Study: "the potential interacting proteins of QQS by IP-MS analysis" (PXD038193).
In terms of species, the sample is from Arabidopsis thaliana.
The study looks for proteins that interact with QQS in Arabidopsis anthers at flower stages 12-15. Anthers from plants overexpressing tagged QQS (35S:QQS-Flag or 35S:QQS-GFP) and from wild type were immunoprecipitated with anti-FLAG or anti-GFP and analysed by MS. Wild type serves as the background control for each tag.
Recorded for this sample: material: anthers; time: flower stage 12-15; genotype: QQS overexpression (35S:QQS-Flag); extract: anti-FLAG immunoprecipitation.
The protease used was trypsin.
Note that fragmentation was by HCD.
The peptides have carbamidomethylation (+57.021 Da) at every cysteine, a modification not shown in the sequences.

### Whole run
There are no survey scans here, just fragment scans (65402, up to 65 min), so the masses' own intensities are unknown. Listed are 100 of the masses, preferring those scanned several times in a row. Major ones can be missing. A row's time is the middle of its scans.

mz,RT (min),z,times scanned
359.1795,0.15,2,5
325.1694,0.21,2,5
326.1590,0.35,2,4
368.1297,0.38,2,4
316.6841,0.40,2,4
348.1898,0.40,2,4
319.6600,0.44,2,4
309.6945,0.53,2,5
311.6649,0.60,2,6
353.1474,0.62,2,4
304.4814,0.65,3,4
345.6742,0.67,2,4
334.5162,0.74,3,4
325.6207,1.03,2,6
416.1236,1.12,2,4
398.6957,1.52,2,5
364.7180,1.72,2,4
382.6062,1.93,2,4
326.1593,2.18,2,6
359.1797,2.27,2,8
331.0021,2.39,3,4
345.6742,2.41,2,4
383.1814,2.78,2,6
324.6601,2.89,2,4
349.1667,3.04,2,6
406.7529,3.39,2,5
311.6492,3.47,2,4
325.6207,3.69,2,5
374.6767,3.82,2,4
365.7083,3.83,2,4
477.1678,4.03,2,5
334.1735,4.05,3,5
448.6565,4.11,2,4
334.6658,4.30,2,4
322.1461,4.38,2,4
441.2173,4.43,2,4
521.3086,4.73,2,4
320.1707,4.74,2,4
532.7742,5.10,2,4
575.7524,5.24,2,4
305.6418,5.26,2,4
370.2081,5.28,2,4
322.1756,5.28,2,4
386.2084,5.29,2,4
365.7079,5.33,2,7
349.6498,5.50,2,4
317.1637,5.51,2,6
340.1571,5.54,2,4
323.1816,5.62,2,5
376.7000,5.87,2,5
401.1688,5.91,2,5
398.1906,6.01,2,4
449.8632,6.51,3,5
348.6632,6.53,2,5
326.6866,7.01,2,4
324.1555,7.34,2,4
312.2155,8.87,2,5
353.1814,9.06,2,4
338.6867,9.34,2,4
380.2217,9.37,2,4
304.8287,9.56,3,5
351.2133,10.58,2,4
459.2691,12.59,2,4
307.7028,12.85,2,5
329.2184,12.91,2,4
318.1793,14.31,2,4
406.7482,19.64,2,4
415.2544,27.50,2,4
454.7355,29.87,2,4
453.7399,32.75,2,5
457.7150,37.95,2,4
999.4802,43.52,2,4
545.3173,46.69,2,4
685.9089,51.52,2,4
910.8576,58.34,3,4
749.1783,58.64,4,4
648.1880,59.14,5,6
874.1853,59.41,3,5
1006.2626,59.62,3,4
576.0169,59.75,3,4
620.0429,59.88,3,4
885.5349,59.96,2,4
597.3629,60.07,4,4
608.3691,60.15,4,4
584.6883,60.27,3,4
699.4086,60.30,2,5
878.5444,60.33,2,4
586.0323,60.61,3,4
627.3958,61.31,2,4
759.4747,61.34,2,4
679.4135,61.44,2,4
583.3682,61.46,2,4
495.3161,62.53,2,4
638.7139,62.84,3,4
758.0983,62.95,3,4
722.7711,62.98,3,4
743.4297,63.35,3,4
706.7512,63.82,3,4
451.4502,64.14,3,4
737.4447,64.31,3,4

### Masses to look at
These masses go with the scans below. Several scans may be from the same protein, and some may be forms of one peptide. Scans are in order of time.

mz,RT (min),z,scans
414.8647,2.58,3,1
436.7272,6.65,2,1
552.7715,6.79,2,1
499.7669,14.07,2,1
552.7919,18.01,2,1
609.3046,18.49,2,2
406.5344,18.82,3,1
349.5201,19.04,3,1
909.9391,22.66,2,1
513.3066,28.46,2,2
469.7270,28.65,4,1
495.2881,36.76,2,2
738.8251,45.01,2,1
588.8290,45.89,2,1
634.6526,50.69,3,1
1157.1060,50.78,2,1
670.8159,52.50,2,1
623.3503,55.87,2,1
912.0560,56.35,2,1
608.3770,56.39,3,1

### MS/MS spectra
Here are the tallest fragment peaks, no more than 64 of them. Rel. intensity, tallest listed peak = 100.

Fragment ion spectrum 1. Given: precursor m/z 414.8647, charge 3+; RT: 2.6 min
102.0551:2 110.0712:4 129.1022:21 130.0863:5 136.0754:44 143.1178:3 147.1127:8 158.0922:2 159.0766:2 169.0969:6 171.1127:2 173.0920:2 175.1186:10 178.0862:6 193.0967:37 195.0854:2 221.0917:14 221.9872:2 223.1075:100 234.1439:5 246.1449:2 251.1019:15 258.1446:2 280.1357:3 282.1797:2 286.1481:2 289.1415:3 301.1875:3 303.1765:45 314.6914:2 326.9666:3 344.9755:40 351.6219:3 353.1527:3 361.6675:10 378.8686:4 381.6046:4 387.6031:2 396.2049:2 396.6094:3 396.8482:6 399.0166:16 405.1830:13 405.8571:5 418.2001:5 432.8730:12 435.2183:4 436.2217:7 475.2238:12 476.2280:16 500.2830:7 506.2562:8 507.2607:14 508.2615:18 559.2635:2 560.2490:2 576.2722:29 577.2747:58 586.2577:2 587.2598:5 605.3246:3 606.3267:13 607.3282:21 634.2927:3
Rank 1: unassigned

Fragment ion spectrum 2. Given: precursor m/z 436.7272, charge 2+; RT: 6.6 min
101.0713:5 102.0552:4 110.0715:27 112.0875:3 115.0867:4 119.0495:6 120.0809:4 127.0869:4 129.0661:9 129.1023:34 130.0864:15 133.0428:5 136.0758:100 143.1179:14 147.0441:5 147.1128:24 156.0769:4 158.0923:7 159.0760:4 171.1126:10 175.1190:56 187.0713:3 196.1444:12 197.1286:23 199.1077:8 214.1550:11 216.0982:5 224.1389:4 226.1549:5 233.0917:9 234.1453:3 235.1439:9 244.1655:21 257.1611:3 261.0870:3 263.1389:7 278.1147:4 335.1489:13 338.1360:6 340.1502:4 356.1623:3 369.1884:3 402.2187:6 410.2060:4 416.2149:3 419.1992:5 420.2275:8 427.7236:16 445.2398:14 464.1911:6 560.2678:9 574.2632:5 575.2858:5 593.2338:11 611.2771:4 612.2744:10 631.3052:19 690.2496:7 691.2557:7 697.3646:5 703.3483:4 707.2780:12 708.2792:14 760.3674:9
Rank 1: QIADSNPK
Posterior probability: 0.99
Protein: 4-coumarate--CoA ligase-like 8 (4CLL8, Q84P26)
Peak labels: 147.1128: y1, 244.1655: y2, 445.2398: y4, 560.2678: y5, 631.3052: y6, 129.1023: y1-H2O, 130.0864: y1-NH3, 226.1549: y2-H2O, 224.1389: b2-H2O, 410.2060: b4-H2O, 611.2771: b6-H2O, 101.0713: a1, 214.1550: a2, 427.7236: p-H2O++

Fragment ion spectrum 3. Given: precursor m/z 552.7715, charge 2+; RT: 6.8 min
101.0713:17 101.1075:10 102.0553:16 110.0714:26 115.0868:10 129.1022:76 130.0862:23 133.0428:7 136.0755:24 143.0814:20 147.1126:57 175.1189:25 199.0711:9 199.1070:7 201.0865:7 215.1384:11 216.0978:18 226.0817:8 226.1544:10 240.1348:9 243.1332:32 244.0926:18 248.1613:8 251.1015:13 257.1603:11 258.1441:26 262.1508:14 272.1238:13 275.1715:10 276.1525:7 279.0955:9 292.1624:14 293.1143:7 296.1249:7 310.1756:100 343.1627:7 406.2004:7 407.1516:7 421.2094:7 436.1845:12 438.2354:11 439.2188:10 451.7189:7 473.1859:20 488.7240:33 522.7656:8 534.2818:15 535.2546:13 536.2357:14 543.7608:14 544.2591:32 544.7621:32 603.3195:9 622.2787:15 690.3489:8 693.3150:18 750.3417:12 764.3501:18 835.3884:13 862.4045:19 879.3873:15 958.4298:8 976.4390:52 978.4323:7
Rank 1: KPESNLCEK
Posterior probability: 0.99
Protein: 4-coumarate--CoA ligase-like 8 (4CLL8, Q84P26)
Peak labels: 147.1126: y1, 276.1525: y2, 436.1845: y3, 750.3417: y6, 879.3873: y7, 976.4390: y8, 488.7240: y8++, 226.1544: b2, 958.4298: b8, 129.1022: y1-H2O, 130.0862: y1-NH3, 258.1441: y2-H2O, 101.1075: a1, 543.7608: p-H2O++, 544.2591: p-NH3++, 102.0553: E immonium, 133.0428: C(cam) immonium, 544.7621: p-NH3++ isotope

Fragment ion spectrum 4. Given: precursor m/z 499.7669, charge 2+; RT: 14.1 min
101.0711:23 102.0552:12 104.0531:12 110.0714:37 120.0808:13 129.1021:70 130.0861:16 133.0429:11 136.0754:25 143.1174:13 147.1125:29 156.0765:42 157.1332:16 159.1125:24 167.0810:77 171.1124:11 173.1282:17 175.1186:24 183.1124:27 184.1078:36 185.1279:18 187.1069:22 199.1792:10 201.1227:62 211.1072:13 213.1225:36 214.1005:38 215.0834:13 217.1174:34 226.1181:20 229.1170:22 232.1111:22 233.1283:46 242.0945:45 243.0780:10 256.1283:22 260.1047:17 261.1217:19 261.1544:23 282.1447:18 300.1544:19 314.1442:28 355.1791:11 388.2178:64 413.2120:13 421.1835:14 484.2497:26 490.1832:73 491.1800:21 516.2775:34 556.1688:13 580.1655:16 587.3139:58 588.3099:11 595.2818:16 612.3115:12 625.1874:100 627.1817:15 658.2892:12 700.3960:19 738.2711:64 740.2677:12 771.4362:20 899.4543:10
Rank 1: VSSLQAVSAH
Posterior probability: 0.90
Protein: Uncharacterized acetyltransferase At3g50280 (At3g50280, Q9SND9)
Peak labels: 156.0765: y1, 314.1442: y3, 413.2120: y4, 484.2497: y5, 612.3115: y6, 899.4543: y9, 187.1069: b2, 595.2818: y6-NH3, 256.1283: b3-H2O, 159.1125: a2, 101.0711: Q immonium, 110.0714: H immonium

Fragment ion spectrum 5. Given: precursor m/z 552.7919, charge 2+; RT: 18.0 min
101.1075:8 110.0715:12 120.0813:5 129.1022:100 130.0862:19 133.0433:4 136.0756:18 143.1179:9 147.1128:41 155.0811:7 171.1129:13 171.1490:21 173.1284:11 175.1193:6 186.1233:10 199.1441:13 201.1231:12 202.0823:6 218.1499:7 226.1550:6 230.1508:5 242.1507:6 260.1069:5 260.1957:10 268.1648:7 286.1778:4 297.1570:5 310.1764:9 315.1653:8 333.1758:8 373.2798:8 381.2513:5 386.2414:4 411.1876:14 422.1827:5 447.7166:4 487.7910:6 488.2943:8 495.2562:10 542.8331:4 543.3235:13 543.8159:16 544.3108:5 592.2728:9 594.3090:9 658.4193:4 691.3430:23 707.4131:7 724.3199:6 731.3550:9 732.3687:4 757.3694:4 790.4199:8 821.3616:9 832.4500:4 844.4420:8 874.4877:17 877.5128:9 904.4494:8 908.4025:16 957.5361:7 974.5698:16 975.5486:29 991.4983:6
Rank 1: LSNVVCVDAK
Posterior probability: 0.99
Protein: Probable carbohydrate esterase At4g34215 (At4g34215, Q8L9J9)
Peak labels: 147.1128: y1, 218.1499: y2, 333.1758: y3, 592.2728: y5, 691.3430: y6, 790.4199: y7, 904.4494: y8, 201.1231: b2, 315.1653: b3, 129.1022: y1-H2O, 130.0862: y1-NH3, 297.1570: b3-H2O, 173.1284: a2, 101.1075: K immonium, 133.0433: C(cam) immonium
Probably mixed in: KTSEAVDILK, charge 2, m/z 552.32; its peaks: 230.1508: b2, 260.1957: y2, 373.2798: y3, 731.3550: b7, 844.4420: b8, 874.4877: y8

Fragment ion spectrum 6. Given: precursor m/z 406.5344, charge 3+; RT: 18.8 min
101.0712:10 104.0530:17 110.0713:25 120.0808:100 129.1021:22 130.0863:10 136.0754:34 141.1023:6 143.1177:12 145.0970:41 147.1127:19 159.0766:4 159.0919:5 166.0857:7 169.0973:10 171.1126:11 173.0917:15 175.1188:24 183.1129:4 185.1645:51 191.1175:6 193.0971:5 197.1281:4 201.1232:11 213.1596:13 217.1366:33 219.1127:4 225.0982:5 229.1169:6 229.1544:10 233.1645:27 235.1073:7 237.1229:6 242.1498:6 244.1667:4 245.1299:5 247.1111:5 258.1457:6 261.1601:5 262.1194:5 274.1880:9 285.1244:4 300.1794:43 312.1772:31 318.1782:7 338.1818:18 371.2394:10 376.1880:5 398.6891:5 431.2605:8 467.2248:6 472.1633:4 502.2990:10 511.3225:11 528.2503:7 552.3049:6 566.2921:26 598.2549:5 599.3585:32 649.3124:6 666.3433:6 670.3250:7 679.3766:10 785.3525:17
Rank 1: TAFIDAATDHR
Posterior probability: 0.99
Protein: 4-coumarate--CoA ligase-like 8 (4CLL8, Q84P26)
Peak labels: 175.1188: y1, 312.1772: y2, 528.2503: y4, 670.3250: y6, 785.3525: y7, 173.0917: b2, 145.0970: a2, 376.1880: int. FID, 110.0713: H immonium, 120.0808: F immonium

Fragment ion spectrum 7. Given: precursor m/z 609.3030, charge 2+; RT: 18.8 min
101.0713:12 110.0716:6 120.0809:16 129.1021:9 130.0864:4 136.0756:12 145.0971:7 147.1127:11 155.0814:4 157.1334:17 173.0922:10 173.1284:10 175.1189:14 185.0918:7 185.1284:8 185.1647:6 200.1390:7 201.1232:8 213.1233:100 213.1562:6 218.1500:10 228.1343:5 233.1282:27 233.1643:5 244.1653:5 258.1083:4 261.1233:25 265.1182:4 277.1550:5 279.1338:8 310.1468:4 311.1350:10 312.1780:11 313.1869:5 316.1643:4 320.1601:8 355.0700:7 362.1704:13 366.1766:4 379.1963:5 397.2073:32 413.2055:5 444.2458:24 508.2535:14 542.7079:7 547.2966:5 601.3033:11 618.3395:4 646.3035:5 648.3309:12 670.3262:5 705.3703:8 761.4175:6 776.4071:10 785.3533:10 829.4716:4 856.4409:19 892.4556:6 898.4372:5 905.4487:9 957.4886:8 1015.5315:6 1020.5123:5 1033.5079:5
The same neutral mass as scan 6, in a different charge state and at about the same time. Shared peaks include that scan's b2, y1, y2, y6 and y7.
Rank 1: TAFIDAATDHR
Posterior probability: 0.90
Protein: 4-coumarate--CoA ligase-like 8 (4CLL8, Q84P26)
Peak labels: 175.1189: y1, 312.1780: y2, 670.3262: y6, 785.3533: y7, 898.4372: y8, 173.0922: b2, 320.1601: b3, 155.0814: b2-H2O, 601.3033: b6-H2O, 145.0971: a2, 110.0716: H immonium, 120.0809: F immonium
Probably mixed in: PYTPISDPEAK, charge 2, m/z 609.31; its peaks: 147.1127: y1, 218.1500: y2, 261.1233: b2, 362.1704: b3, 444.2458: y4, 646.3035: y6, 856.4409: y8, 957.4886: y9

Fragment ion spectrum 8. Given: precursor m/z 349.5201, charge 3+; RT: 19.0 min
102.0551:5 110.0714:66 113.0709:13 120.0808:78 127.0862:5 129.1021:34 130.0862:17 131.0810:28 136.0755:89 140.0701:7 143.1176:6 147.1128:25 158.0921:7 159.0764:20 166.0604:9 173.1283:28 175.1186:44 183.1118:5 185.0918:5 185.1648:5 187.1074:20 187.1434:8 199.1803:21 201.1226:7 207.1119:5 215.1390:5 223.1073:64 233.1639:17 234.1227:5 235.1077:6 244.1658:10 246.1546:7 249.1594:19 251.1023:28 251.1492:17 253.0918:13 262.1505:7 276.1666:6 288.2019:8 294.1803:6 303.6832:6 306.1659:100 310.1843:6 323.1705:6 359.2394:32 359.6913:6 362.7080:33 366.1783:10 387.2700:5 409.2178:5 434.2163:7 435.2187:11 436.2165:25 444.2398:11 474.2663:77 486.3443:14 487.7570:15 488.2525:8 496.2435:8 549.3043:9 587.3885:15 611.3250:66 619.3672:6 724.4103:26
Rank 1: ASYLHDLAR as its M+1 isotope
Posterior probability: 0.99
Protein: F18O14.25 (Q9LN45)
Peak labels: 175.1186: y1, 246.1546: y2, 359.2394: y3, 474.2663: y4, 611.3250: y5, 306.1659: y5++, 724.4103: y6, 362.7080: y6++, 444.2398: y7++, 487.7570: y8++, 159.0764: b2, 435.2187: b4, 436.2165: b8++, 158.0921: y1-NH3, 131.0810: a2, 223.1073: int. SY-CO, 251.1023: int. SY, 251.1492: int. LH, 253.0918: int. HD, 366.1783: int. LHD, 110.0714: H immonium, 136.0755: Y immonium

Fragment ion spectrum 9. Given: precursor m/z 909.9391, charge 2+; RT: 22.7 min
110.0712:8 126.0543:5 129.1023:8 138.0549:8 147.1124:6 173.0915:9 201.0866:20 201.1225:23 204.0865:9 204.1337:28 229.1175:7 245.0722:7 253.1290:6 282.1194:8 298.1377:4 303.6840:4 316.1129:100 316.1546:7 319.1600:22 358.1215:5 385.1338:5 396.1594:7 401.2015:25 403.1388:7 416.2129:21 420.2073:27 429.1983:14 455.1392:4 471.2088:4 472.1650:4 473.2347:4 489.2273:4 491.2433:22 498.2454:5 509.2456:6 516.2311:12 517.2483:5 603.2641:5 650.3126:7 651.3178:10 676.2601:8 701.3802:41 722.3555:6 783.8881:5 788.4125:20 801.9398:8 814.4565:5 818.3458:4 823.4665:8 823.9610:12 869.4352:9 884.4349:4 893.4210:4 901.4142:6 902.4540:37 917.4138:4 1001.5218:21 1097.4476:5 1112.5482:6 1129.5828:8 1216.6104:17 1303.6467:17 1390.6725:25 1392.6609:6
Rank 1: AEDISSSQVNSPLATDGK
Posterior probability: 0.99
Protein: F18O14.25 (Q9LN45)
Peak labels: 147.1124: y1, 204.1337: y2, 319.1600: y3, 420.2073: y4, 491.2433: y5, 701.3802: y7, 788.4125: y8, 902.4540: y9, 1001.5218: y10, 1129.5828: y11, 1216.6104: y12, 1303.6467: y13, 1390.6725: y14, 201.0866: b2, 316.1129: b3, 429.1983: b4, 516.2311: b5, 603.2641: b6, 818.3458: b8, 917.4138: b9, 129.1023: y1-H2O, 473.2347: y5-H2O, 884.4349: y9-H2O, 1112.5482: y11-NH3, 173.0915: a2, 401.2015: a4, 901.4142: p-NH3++, 201.1225: int. IS, 229.1175: int. DI

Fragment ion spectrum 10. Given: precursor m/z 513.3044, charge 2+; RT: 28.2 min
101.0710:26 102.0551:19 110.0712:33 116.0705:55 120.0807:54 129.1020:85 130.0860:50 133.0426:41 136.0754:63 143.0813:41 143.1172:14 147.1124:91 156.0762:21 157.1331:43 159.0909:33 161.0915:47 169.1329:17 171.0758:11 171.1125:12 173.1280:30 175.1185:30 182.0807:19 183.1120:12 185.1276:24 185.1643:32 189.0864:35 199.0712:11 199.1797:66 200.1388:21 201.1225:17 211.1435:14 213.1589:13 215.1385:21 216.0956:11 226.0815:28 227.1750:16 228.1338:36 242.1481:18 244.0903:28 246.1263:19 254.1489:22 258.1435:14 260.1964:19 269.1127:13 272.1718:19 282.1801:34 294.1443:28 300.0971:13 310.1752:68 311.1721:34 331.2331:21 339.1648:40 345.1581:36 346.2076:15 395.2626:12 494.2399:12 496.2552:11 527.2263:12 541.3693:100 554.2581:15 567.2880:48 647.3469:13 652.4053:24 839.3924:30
Rank 1: ENLQPLALK
Posterior probability: 0.99
Protein: Uncharacterized acetyltransferase At3g50280 (At3g50280, Q9SND9)
Peak labels: 147.1124: y1, 260.1964: y2, 331.2331: y3, 541.3693: y5, 244.0903: b2, 129.1020: y1-H2O, 130.0860: y1-NH3, 652.4053: y6-NH3, 226.0815: b2-H2O, 339.1648: b3-H2O, 102.0551: a1, 216.0956: a2, 282.1801: int. PLA, 395.2626: int. PLAL, 101.0710: Q immonium

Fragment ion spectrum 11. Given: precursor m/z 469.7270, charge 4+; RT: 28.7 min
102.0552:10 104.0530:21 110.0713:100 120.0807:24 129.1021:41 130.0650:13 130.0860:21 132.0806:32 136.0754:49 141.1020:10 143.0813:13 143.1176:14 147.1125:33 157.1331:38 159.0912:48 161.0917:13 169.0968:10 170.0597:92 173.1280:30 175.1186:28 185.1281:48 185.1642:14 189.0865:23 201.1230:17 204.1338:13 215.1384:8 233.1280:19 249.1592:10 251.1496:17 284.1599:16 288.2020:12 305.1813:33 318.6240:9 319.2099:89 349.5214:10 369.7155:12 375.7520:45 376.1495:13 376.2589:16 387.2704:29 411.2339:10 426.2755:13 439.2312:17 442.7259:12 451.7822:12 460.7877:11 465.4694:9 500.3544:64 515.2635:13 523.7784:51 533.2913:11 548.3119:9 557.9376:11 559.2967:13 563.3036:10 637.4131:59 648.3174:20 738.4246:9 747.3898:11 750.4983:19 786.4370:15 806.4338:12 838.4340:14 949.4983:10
Rank 1: WEEAHEPLHVDIDTGK
Posterior probability: 0.90
Protein: Probable carbohydrate esterase At4g34215 (At4g34215, Q8L9J9)
Peak labels: 147.1125: y1, 204.1338: y2, 305.1813: y3, 533.2913: y5, 648.3174: y6, 747.3898: y7, 442.7259: y8++, 129.1021: y1-H2O, 130.0860: y1-NH3, 465.4694: p-NH3++++, 102.0552: E immonium, 110.0713: H immonium, 159.0912: W immonium

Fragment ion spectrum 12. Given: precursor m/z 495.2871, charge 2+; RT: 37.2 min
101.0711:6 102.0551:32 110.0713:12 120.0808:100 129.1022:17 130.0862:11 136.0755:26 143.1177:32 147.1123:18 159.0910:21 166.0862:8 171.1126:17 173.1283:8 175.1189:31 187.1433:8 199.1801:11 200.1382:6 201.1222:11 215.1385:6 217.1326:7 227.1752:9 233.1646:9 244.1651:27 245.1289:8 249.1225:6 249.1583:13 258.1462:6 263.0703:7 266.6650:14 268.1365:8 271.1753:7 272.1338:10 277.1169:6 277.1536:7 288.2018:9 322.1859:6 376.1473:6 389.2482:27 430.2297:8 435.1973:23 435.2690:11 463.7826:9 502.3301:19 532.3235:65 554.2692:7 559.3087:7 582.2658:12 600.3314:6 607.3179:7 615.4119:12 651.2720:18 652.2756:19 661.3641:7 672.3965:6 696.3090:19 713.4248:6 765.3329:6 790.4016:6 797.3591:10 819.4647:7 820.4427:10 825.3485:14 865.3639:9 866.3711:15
Rank 1: VAFIDSIPK
Posterior probability: 0.99
Protein: 4-coumarate--CoA ligase-like 8 (4CLL8, Q84P26)
Peak labels: 147.1123: y1, 244.1651: y2, 559.3087: y5, 672.3965: y6, 819.4647: y7, 171.1126: b2, 129.1022: y1-H2O, 130.0862: y1-NH3, 143.1177: a2, 120.0808: F immonium
Probably mixed in: RDYFNEEPFLR, charge 3, m/z 495.91; its peaks: 175.1189: y1, 272.1338: b2, 288.2018: y2, 435.1973: b3, 435.2690: y3, 532.3235: y4, 582.2658: b4, 661.3641: y5, 696.3090: b5, 825.3485: b6

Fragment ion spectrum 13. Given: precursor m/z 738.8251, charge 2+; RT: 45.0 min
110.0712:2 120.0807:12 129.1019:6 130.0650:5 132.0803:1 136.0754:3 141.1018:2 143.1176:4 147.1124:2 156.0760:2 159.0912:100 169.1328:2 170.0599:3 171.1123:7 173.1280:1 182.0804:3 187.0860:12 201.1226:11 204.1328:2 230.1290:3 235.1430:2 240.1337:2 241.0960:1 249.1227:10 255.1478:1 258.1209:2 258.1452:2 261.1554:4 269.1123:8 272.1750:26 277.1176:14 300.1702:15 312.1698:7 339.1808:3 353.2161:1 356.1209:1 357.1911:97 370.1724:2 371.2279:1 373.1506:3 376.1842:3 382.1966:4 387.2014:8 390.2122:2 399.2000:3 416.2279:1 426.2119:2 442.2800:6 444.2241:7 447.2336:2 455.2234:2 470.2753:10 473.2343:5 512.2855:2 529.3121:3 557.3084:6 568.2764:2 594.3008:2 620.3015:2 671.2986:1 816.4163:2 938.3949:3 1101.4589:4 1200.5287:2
Rank 1: FEVYDNDFGWGK
Posterior probability: 0.95
Protein: Uncharacterized acetyltransferase At3g50280 (At3g50280, Q9SND9)
Peak labels: 147.1124: y1, 204.1328: y2, 390.2122: y3, 447.2336: y4, 594.3008: y5, 938.3949: y8, 1101.4589: y9, 1200.5287: y10, 277.1176: b2, 376.1842: b3, 129.1019: y1-H2O, 249.1227: a2, 120.0807: F immonium, 136.0754: Y immonium, 159.0912: W immonium

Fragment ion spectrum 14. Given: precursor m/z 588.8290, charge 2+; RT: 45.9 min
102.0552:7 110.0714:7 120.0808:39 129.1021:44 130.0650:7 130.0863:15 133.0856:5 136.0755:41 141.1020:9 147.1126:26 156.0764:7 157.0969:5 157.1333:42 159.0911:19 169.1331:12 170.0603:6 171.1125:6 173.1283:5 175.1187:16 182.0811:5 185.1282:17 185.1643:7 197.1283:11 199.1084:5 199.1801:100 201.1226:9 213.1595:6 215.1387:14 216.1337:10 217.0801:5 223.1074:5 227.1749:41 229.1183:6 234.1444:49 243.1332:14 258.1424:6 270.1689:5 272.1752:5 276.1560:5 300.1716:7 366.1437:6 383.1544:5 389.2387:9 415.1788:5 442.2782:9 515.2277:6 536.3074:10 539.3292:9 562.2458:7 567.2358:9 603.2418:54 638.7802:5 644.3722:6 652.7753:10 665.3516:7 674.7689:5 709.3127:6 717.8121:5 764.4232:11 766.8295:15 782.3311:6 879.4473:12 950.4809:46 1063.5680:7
Rank 1: LLADVEFLEK
Posterior probability: 0.99
Protein: Uncharacterized acetyltransferase At3g50280 (At3g50280, Q9SND9)
Peak labels: 147.1126: y1, 276.1560: y2, 389.2387: y3, 536.3074: y4, 665.3516: y5, 764.4232: y6, 879.4473: y7, 950.4809: y8, 1063.5680: y9, 227.1749: b2, 129.1021: y1-H2O, 130.0863: y1-NH3, 258.1424: y2-H2O, 199.1801: a2, 102.0552: E immonium, 120.0808: F immonium

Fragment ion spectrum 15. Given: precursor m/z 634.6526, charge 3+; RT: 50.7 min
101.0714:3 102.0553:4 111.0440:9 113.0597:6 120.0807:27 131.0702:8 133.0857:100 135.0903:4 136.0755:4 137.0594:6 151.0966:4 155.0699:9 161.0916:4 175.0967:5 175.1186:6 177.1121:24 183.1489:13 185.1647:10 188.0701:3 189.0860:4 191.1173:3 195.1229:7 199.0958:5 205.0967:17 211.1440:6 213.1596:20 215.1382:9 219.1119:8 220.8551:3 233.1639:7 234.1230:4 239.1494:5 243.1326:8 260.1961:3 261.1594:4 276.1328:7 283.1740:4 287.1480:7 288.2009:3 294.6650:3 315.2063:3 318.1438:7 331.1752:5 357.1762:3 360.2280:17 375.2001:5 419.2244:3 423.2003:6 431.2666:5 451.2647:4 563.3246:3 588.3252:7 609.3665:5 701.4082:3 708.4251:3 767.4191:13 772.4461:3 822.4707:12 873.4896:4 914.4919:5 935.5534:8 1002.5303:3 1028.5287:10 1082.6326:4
Rank 1: PLTCEGELETAIHYLR
Posterior probability: 0.90
Protein: F18O14.25 (Q9LN45)
Peak labels: 175.1186: y1, 288.2009: y2, 451.2647: y3, 588.3252: y4, 294.6650: y4++, 701.4082: y5, 772.4461: y6, 873.4896: y7, 1002.5303: y8, 211.1440: b2, 183.1489: a2, 102.0553: E immonium, 136.0755: Y immonium

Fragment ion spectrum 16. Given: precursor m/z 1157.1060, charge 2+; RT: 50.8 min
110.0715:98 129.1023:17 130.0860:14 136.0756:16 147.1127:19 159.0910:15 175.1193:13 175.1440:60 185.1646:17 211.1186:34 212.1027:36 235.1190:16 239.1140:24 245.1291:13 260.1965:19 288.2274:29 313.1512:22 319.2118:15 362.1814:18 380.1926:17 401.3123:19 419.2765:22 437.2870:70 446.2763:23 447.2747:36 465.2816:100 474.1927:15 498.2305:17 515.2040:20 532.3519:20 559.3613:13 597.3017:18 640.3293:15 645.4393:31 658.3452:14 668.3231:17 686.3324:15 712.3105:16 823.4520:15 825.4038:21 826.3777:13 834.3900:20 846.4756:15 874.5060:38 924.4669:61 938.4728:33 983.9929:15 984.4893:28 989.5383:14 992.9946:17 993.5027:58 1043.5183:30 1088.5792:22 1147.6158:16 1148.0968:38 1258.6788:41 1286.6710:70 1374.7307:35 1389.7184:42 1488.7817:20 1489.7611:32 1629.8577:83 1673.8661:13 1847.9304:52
Rank 1: IVDPNTGQVMGLNQTGELWLK
Posterior probability: 0.99
Protein: 4-coumarate--CoA ligase-like 8 (4CLL8, Q84P26)
Peak labels: 147.1127: y1, 260.1965: y2, 446.2763: y3, 559.3613: y4, 846.4756: y7, 1088.5792: y9, 1258.6788: y11, 1389.7184: y12, 1488.7817: y13, 1673.8661: y15, 993.5027: y18++, 640.3293: b6, 825.4038: b8, 924.4669: b9, 129.1023: y1-H2O, 130.0860: y1-NH3, 984.4893: y18-H2O++, 185.1646: a2, 1148.0968: p-H2O++, 313.1512: int. PNT, 498.2305: int. PNTGQ, 597.3017: int. PNTGQV, 159.0910: W immonium

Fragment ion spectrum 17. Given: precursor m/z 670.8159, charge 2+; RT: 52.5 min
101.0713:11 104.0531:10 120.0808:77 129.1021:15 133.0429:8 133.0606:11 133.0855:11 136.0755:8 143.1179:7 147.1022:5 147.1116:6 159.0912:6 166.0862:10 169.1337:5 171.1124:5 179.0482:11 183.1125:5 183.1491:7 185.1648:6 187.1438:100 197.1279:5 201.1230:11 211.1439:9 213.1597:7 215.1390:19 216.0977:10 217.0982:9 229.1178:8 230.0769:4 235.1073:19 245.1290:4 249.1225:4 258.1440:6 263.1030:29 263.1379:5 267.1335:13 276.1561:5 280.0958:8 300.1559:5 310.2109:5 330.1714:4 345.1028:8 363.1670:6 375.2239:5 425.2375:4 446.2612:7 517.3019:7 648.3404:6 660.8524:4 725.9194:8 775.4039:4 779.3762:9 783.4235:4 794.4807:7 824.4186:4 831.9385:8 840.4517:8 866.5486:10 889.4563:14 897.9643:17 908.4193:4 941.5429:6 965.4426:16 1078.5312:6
Rank 1: FDLGEMMAAVEK
Posterior probability: 0.99
Protein: 4-coumarate--CoA ligase-like 8 (4CLL8, Q84P26)
Peak labels: 147.1116: y1, 276.1561: y2, 375.2239: y3, 446.2612: y4, 517.3019: y5, 648.3404: y6, 779.3762: y7, 908.4193: y8, 965.4426: y9, 1078.5312: y10, 263.1030: b2, 129.1021: y1-H2O, 258.1440: y2-H2O, 235.1073: a2, 300.1559: int. LGE, 104.0531: M immonium, 120.0808: F immonium

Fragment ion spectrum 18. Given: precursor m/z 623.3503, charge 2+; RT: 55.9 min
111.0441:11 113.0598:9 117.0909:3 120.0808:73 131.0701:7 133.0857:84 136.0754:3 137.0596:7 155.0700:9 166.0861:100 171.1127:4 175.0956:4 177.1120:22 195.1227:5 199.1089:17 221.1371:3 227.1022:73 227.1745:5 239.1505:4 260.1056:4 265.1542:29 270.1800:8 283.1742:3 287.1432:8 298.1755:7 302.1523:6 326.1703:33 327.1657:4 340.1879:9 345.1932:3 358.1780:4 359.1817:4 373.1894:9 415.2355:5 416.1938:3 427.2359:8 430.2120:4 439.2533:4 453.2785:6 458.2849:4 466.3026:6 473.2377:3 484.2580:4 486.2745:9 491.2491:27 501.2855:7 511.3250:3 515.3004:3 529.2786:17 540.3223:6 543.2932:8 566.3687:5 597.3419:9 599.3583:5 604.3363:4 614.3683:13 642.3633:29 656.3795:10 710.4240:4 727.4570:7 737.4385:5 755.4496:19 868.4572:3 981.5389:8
Rank 1: TVRDVALRCR
Posterior probability: 0.35
Protein: hypothetical protein (AT9943_LOCUS908, A0A7G2DSR0), if the peptide is right
Peak labels: 491.2491: y3, 604.3363: y4, 642.3633: b6, 755.4496: b7, 473.2377: y3-H2O, 737.4385: b7-H2O

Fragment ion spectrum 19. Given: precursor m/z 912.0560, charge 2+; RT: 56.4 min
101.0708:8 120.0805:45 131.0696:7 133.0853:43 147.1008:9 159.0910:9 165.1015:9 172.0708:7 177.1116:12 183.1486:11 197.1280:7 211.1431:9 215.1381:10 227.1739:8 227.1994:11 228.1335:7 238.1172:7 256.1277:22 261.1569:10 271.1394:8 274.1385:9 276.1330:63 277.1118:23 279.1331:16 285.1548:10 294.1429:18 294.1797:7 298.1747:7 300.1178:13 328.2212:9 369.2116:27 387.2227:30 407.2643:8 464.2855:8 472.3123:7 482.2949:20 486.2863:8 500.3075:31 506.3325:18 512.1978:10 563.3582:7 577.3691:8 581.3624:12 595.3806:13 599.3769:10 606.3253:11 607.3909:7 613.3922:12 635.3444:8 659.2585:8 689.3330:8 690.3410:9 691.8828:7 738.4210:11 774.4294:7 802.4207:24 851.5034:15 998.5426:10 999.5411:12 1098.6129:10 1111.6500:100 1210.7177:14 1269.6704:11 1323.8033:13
Rank 1: ATTLILVPPVLVTMINK
Posterior probability: 0.90
Protein: 4-coumarate--CoA ligase-like 8 (4CLL8, Q84P26)
Peak labels: 261.1569: y2, 606.3253: y5, 1111.6500: y10, 1210.7177: y11, 1323.8033: y12, 274.1385: b3, 387.2227: b4, 500.3075: b5, 613.3922: b6, 256.1277: b3-H2O, 369.2116: b4-H2O, 482.2949: b5-H2O, 595.3806: b6-H2O, 472.3123: a5, 294.1797: int. VPP, 328.2212: int. TLI, 407.2643: int. LVPP, 506.3325: int. PPVLV

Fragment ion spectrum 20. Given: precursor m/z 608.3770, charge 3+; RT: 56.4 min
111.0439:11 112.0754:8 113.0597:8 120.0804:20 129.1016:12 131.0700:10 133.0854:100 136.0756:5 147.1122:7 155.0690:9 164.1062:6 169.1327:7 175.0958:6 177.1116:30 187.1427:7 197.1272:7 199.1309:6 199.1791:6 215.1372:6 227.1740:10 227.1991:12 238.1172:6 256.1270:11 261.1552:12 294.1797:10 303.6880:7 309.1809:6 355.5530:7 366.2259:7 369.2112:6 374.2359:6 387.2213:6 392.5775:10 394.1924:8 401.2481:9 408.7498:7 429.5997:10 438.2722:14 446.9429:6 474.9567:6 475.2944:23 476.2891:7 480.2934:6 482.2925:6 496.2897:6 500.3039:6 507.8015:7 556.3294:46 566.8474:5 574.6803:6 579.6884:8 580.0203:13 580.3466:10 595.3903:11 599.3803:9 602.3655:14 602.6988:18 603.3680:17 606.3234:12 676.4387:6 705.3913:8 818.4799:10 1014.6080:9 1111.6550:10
Same neutral mass as scan 19, at another charge and at about the same time. The peaks in common include scan 19's b4, b5, y2, y5 and y10.
Rank 1: ATTLILVPPVLVTMINK
Posterior probability: 0.99
Protein: 4-coumarate--CoA ligase-like 8 (4CLL8, Q84P26)
Peak labels: 147.1122: y1, 261.1552: y2, 374.2359: y3, 606.3234: y5, 705.3913: y6, 818.4799: y7, 1014.6080: y9, 507.8015: y9++, 1111.6550: y10, 556.3294: y10++, 387.2213: b4, 500.3039: b5, 129.1016: y1-H2O, 256.1270: b3-H2O, 369.2112: b4-H2O, 482.2925: b5-H2O, 602.3655: p-H2O+++, 602.6988: p-NH3+++, 294.1797: int. VPP

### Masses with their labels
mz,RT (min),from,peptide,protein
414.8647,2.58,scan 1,unassigned,-
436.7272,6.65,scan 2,QIADSNPK,4CLL8
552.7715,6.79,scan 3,KPESNLCEK,4CLL8
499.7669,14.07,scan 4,VSSLQAVSAH,At3g50280
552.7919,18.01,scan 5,LSNVVCVDAK,At4g34215
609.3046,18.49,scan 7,TAFIDAATDHR,4CLL8
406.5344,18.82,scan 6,TAFIDAATDHR,4CLL8
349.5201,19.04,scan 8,ASYLHDLAR as its M+1 isotope,F18O14.25 (Q9LN45)
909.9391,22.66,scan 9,AEDISSSQVNSPLATDGK,F18O14.25 (Q9LN45)
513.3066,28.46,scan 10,ENLQPLALK,At3g50280
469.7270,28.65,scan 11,WEEAHEPLHVDIDTGK,At4g34215
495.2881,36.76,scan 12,VAFIDSIPK,4CLL8
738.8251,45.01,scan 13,FEVYDNDFGWGK,At3g50280
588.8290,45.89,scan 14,LLADVEFLEK,At3g50280
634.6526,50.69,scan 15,PLTCEGELETAIHYLR,F18O14.25 (Q9LN45)
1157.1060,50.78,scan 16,IVDPNTGQVMGLNQTGELWLK,4CLL8
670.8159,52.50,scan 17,FDLGEMMAAVEK,4CLL8
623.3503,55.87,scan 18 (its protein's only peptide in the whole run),TVRDVALRCR (only a guess),"hypothetical protein (A0A7G2DSR0), if the peptide is right (rests on one peptide)"
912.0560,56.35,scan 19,ATTLILVPPVLVTMINK,4CLL8
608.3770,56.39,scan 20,ATTLILVPPVLVTMINK,4CLL8

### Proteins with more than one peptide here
- Scans 2, 3, 6, 7, 12, 16, 17, 19 and 20: 7 peptides of 4-coumarate--CoA ligase-like 8 (4CLL8, Q84P26). These scans cover residues 54-64, 132-139, 275-286, 289-305, 384-404, 496-504 and 523-531 of its 550 residues.
- Scans 4, 10, 13 and 14: 4 peptides of Uncharacterized acetyltransferase At3g50280 (At3g50280, Q9SND9). These scans cover residues 189-197, 258-267, 380-391 and 432-441 of its 443 residues.
- Scans 5 and 11: 2 peptides of Probable carbohydrate esterase At4g34215 (At4g34215, Q8L9J9). These scans cover residues 73-88 and 219-228 of its 260 residues.
- Scans 8, 9 and 15: 3 peptides of F18O14.25 (Q9LN45). These scans cover residues 93-110, 132-147 and 229-237 of its 1314 residues.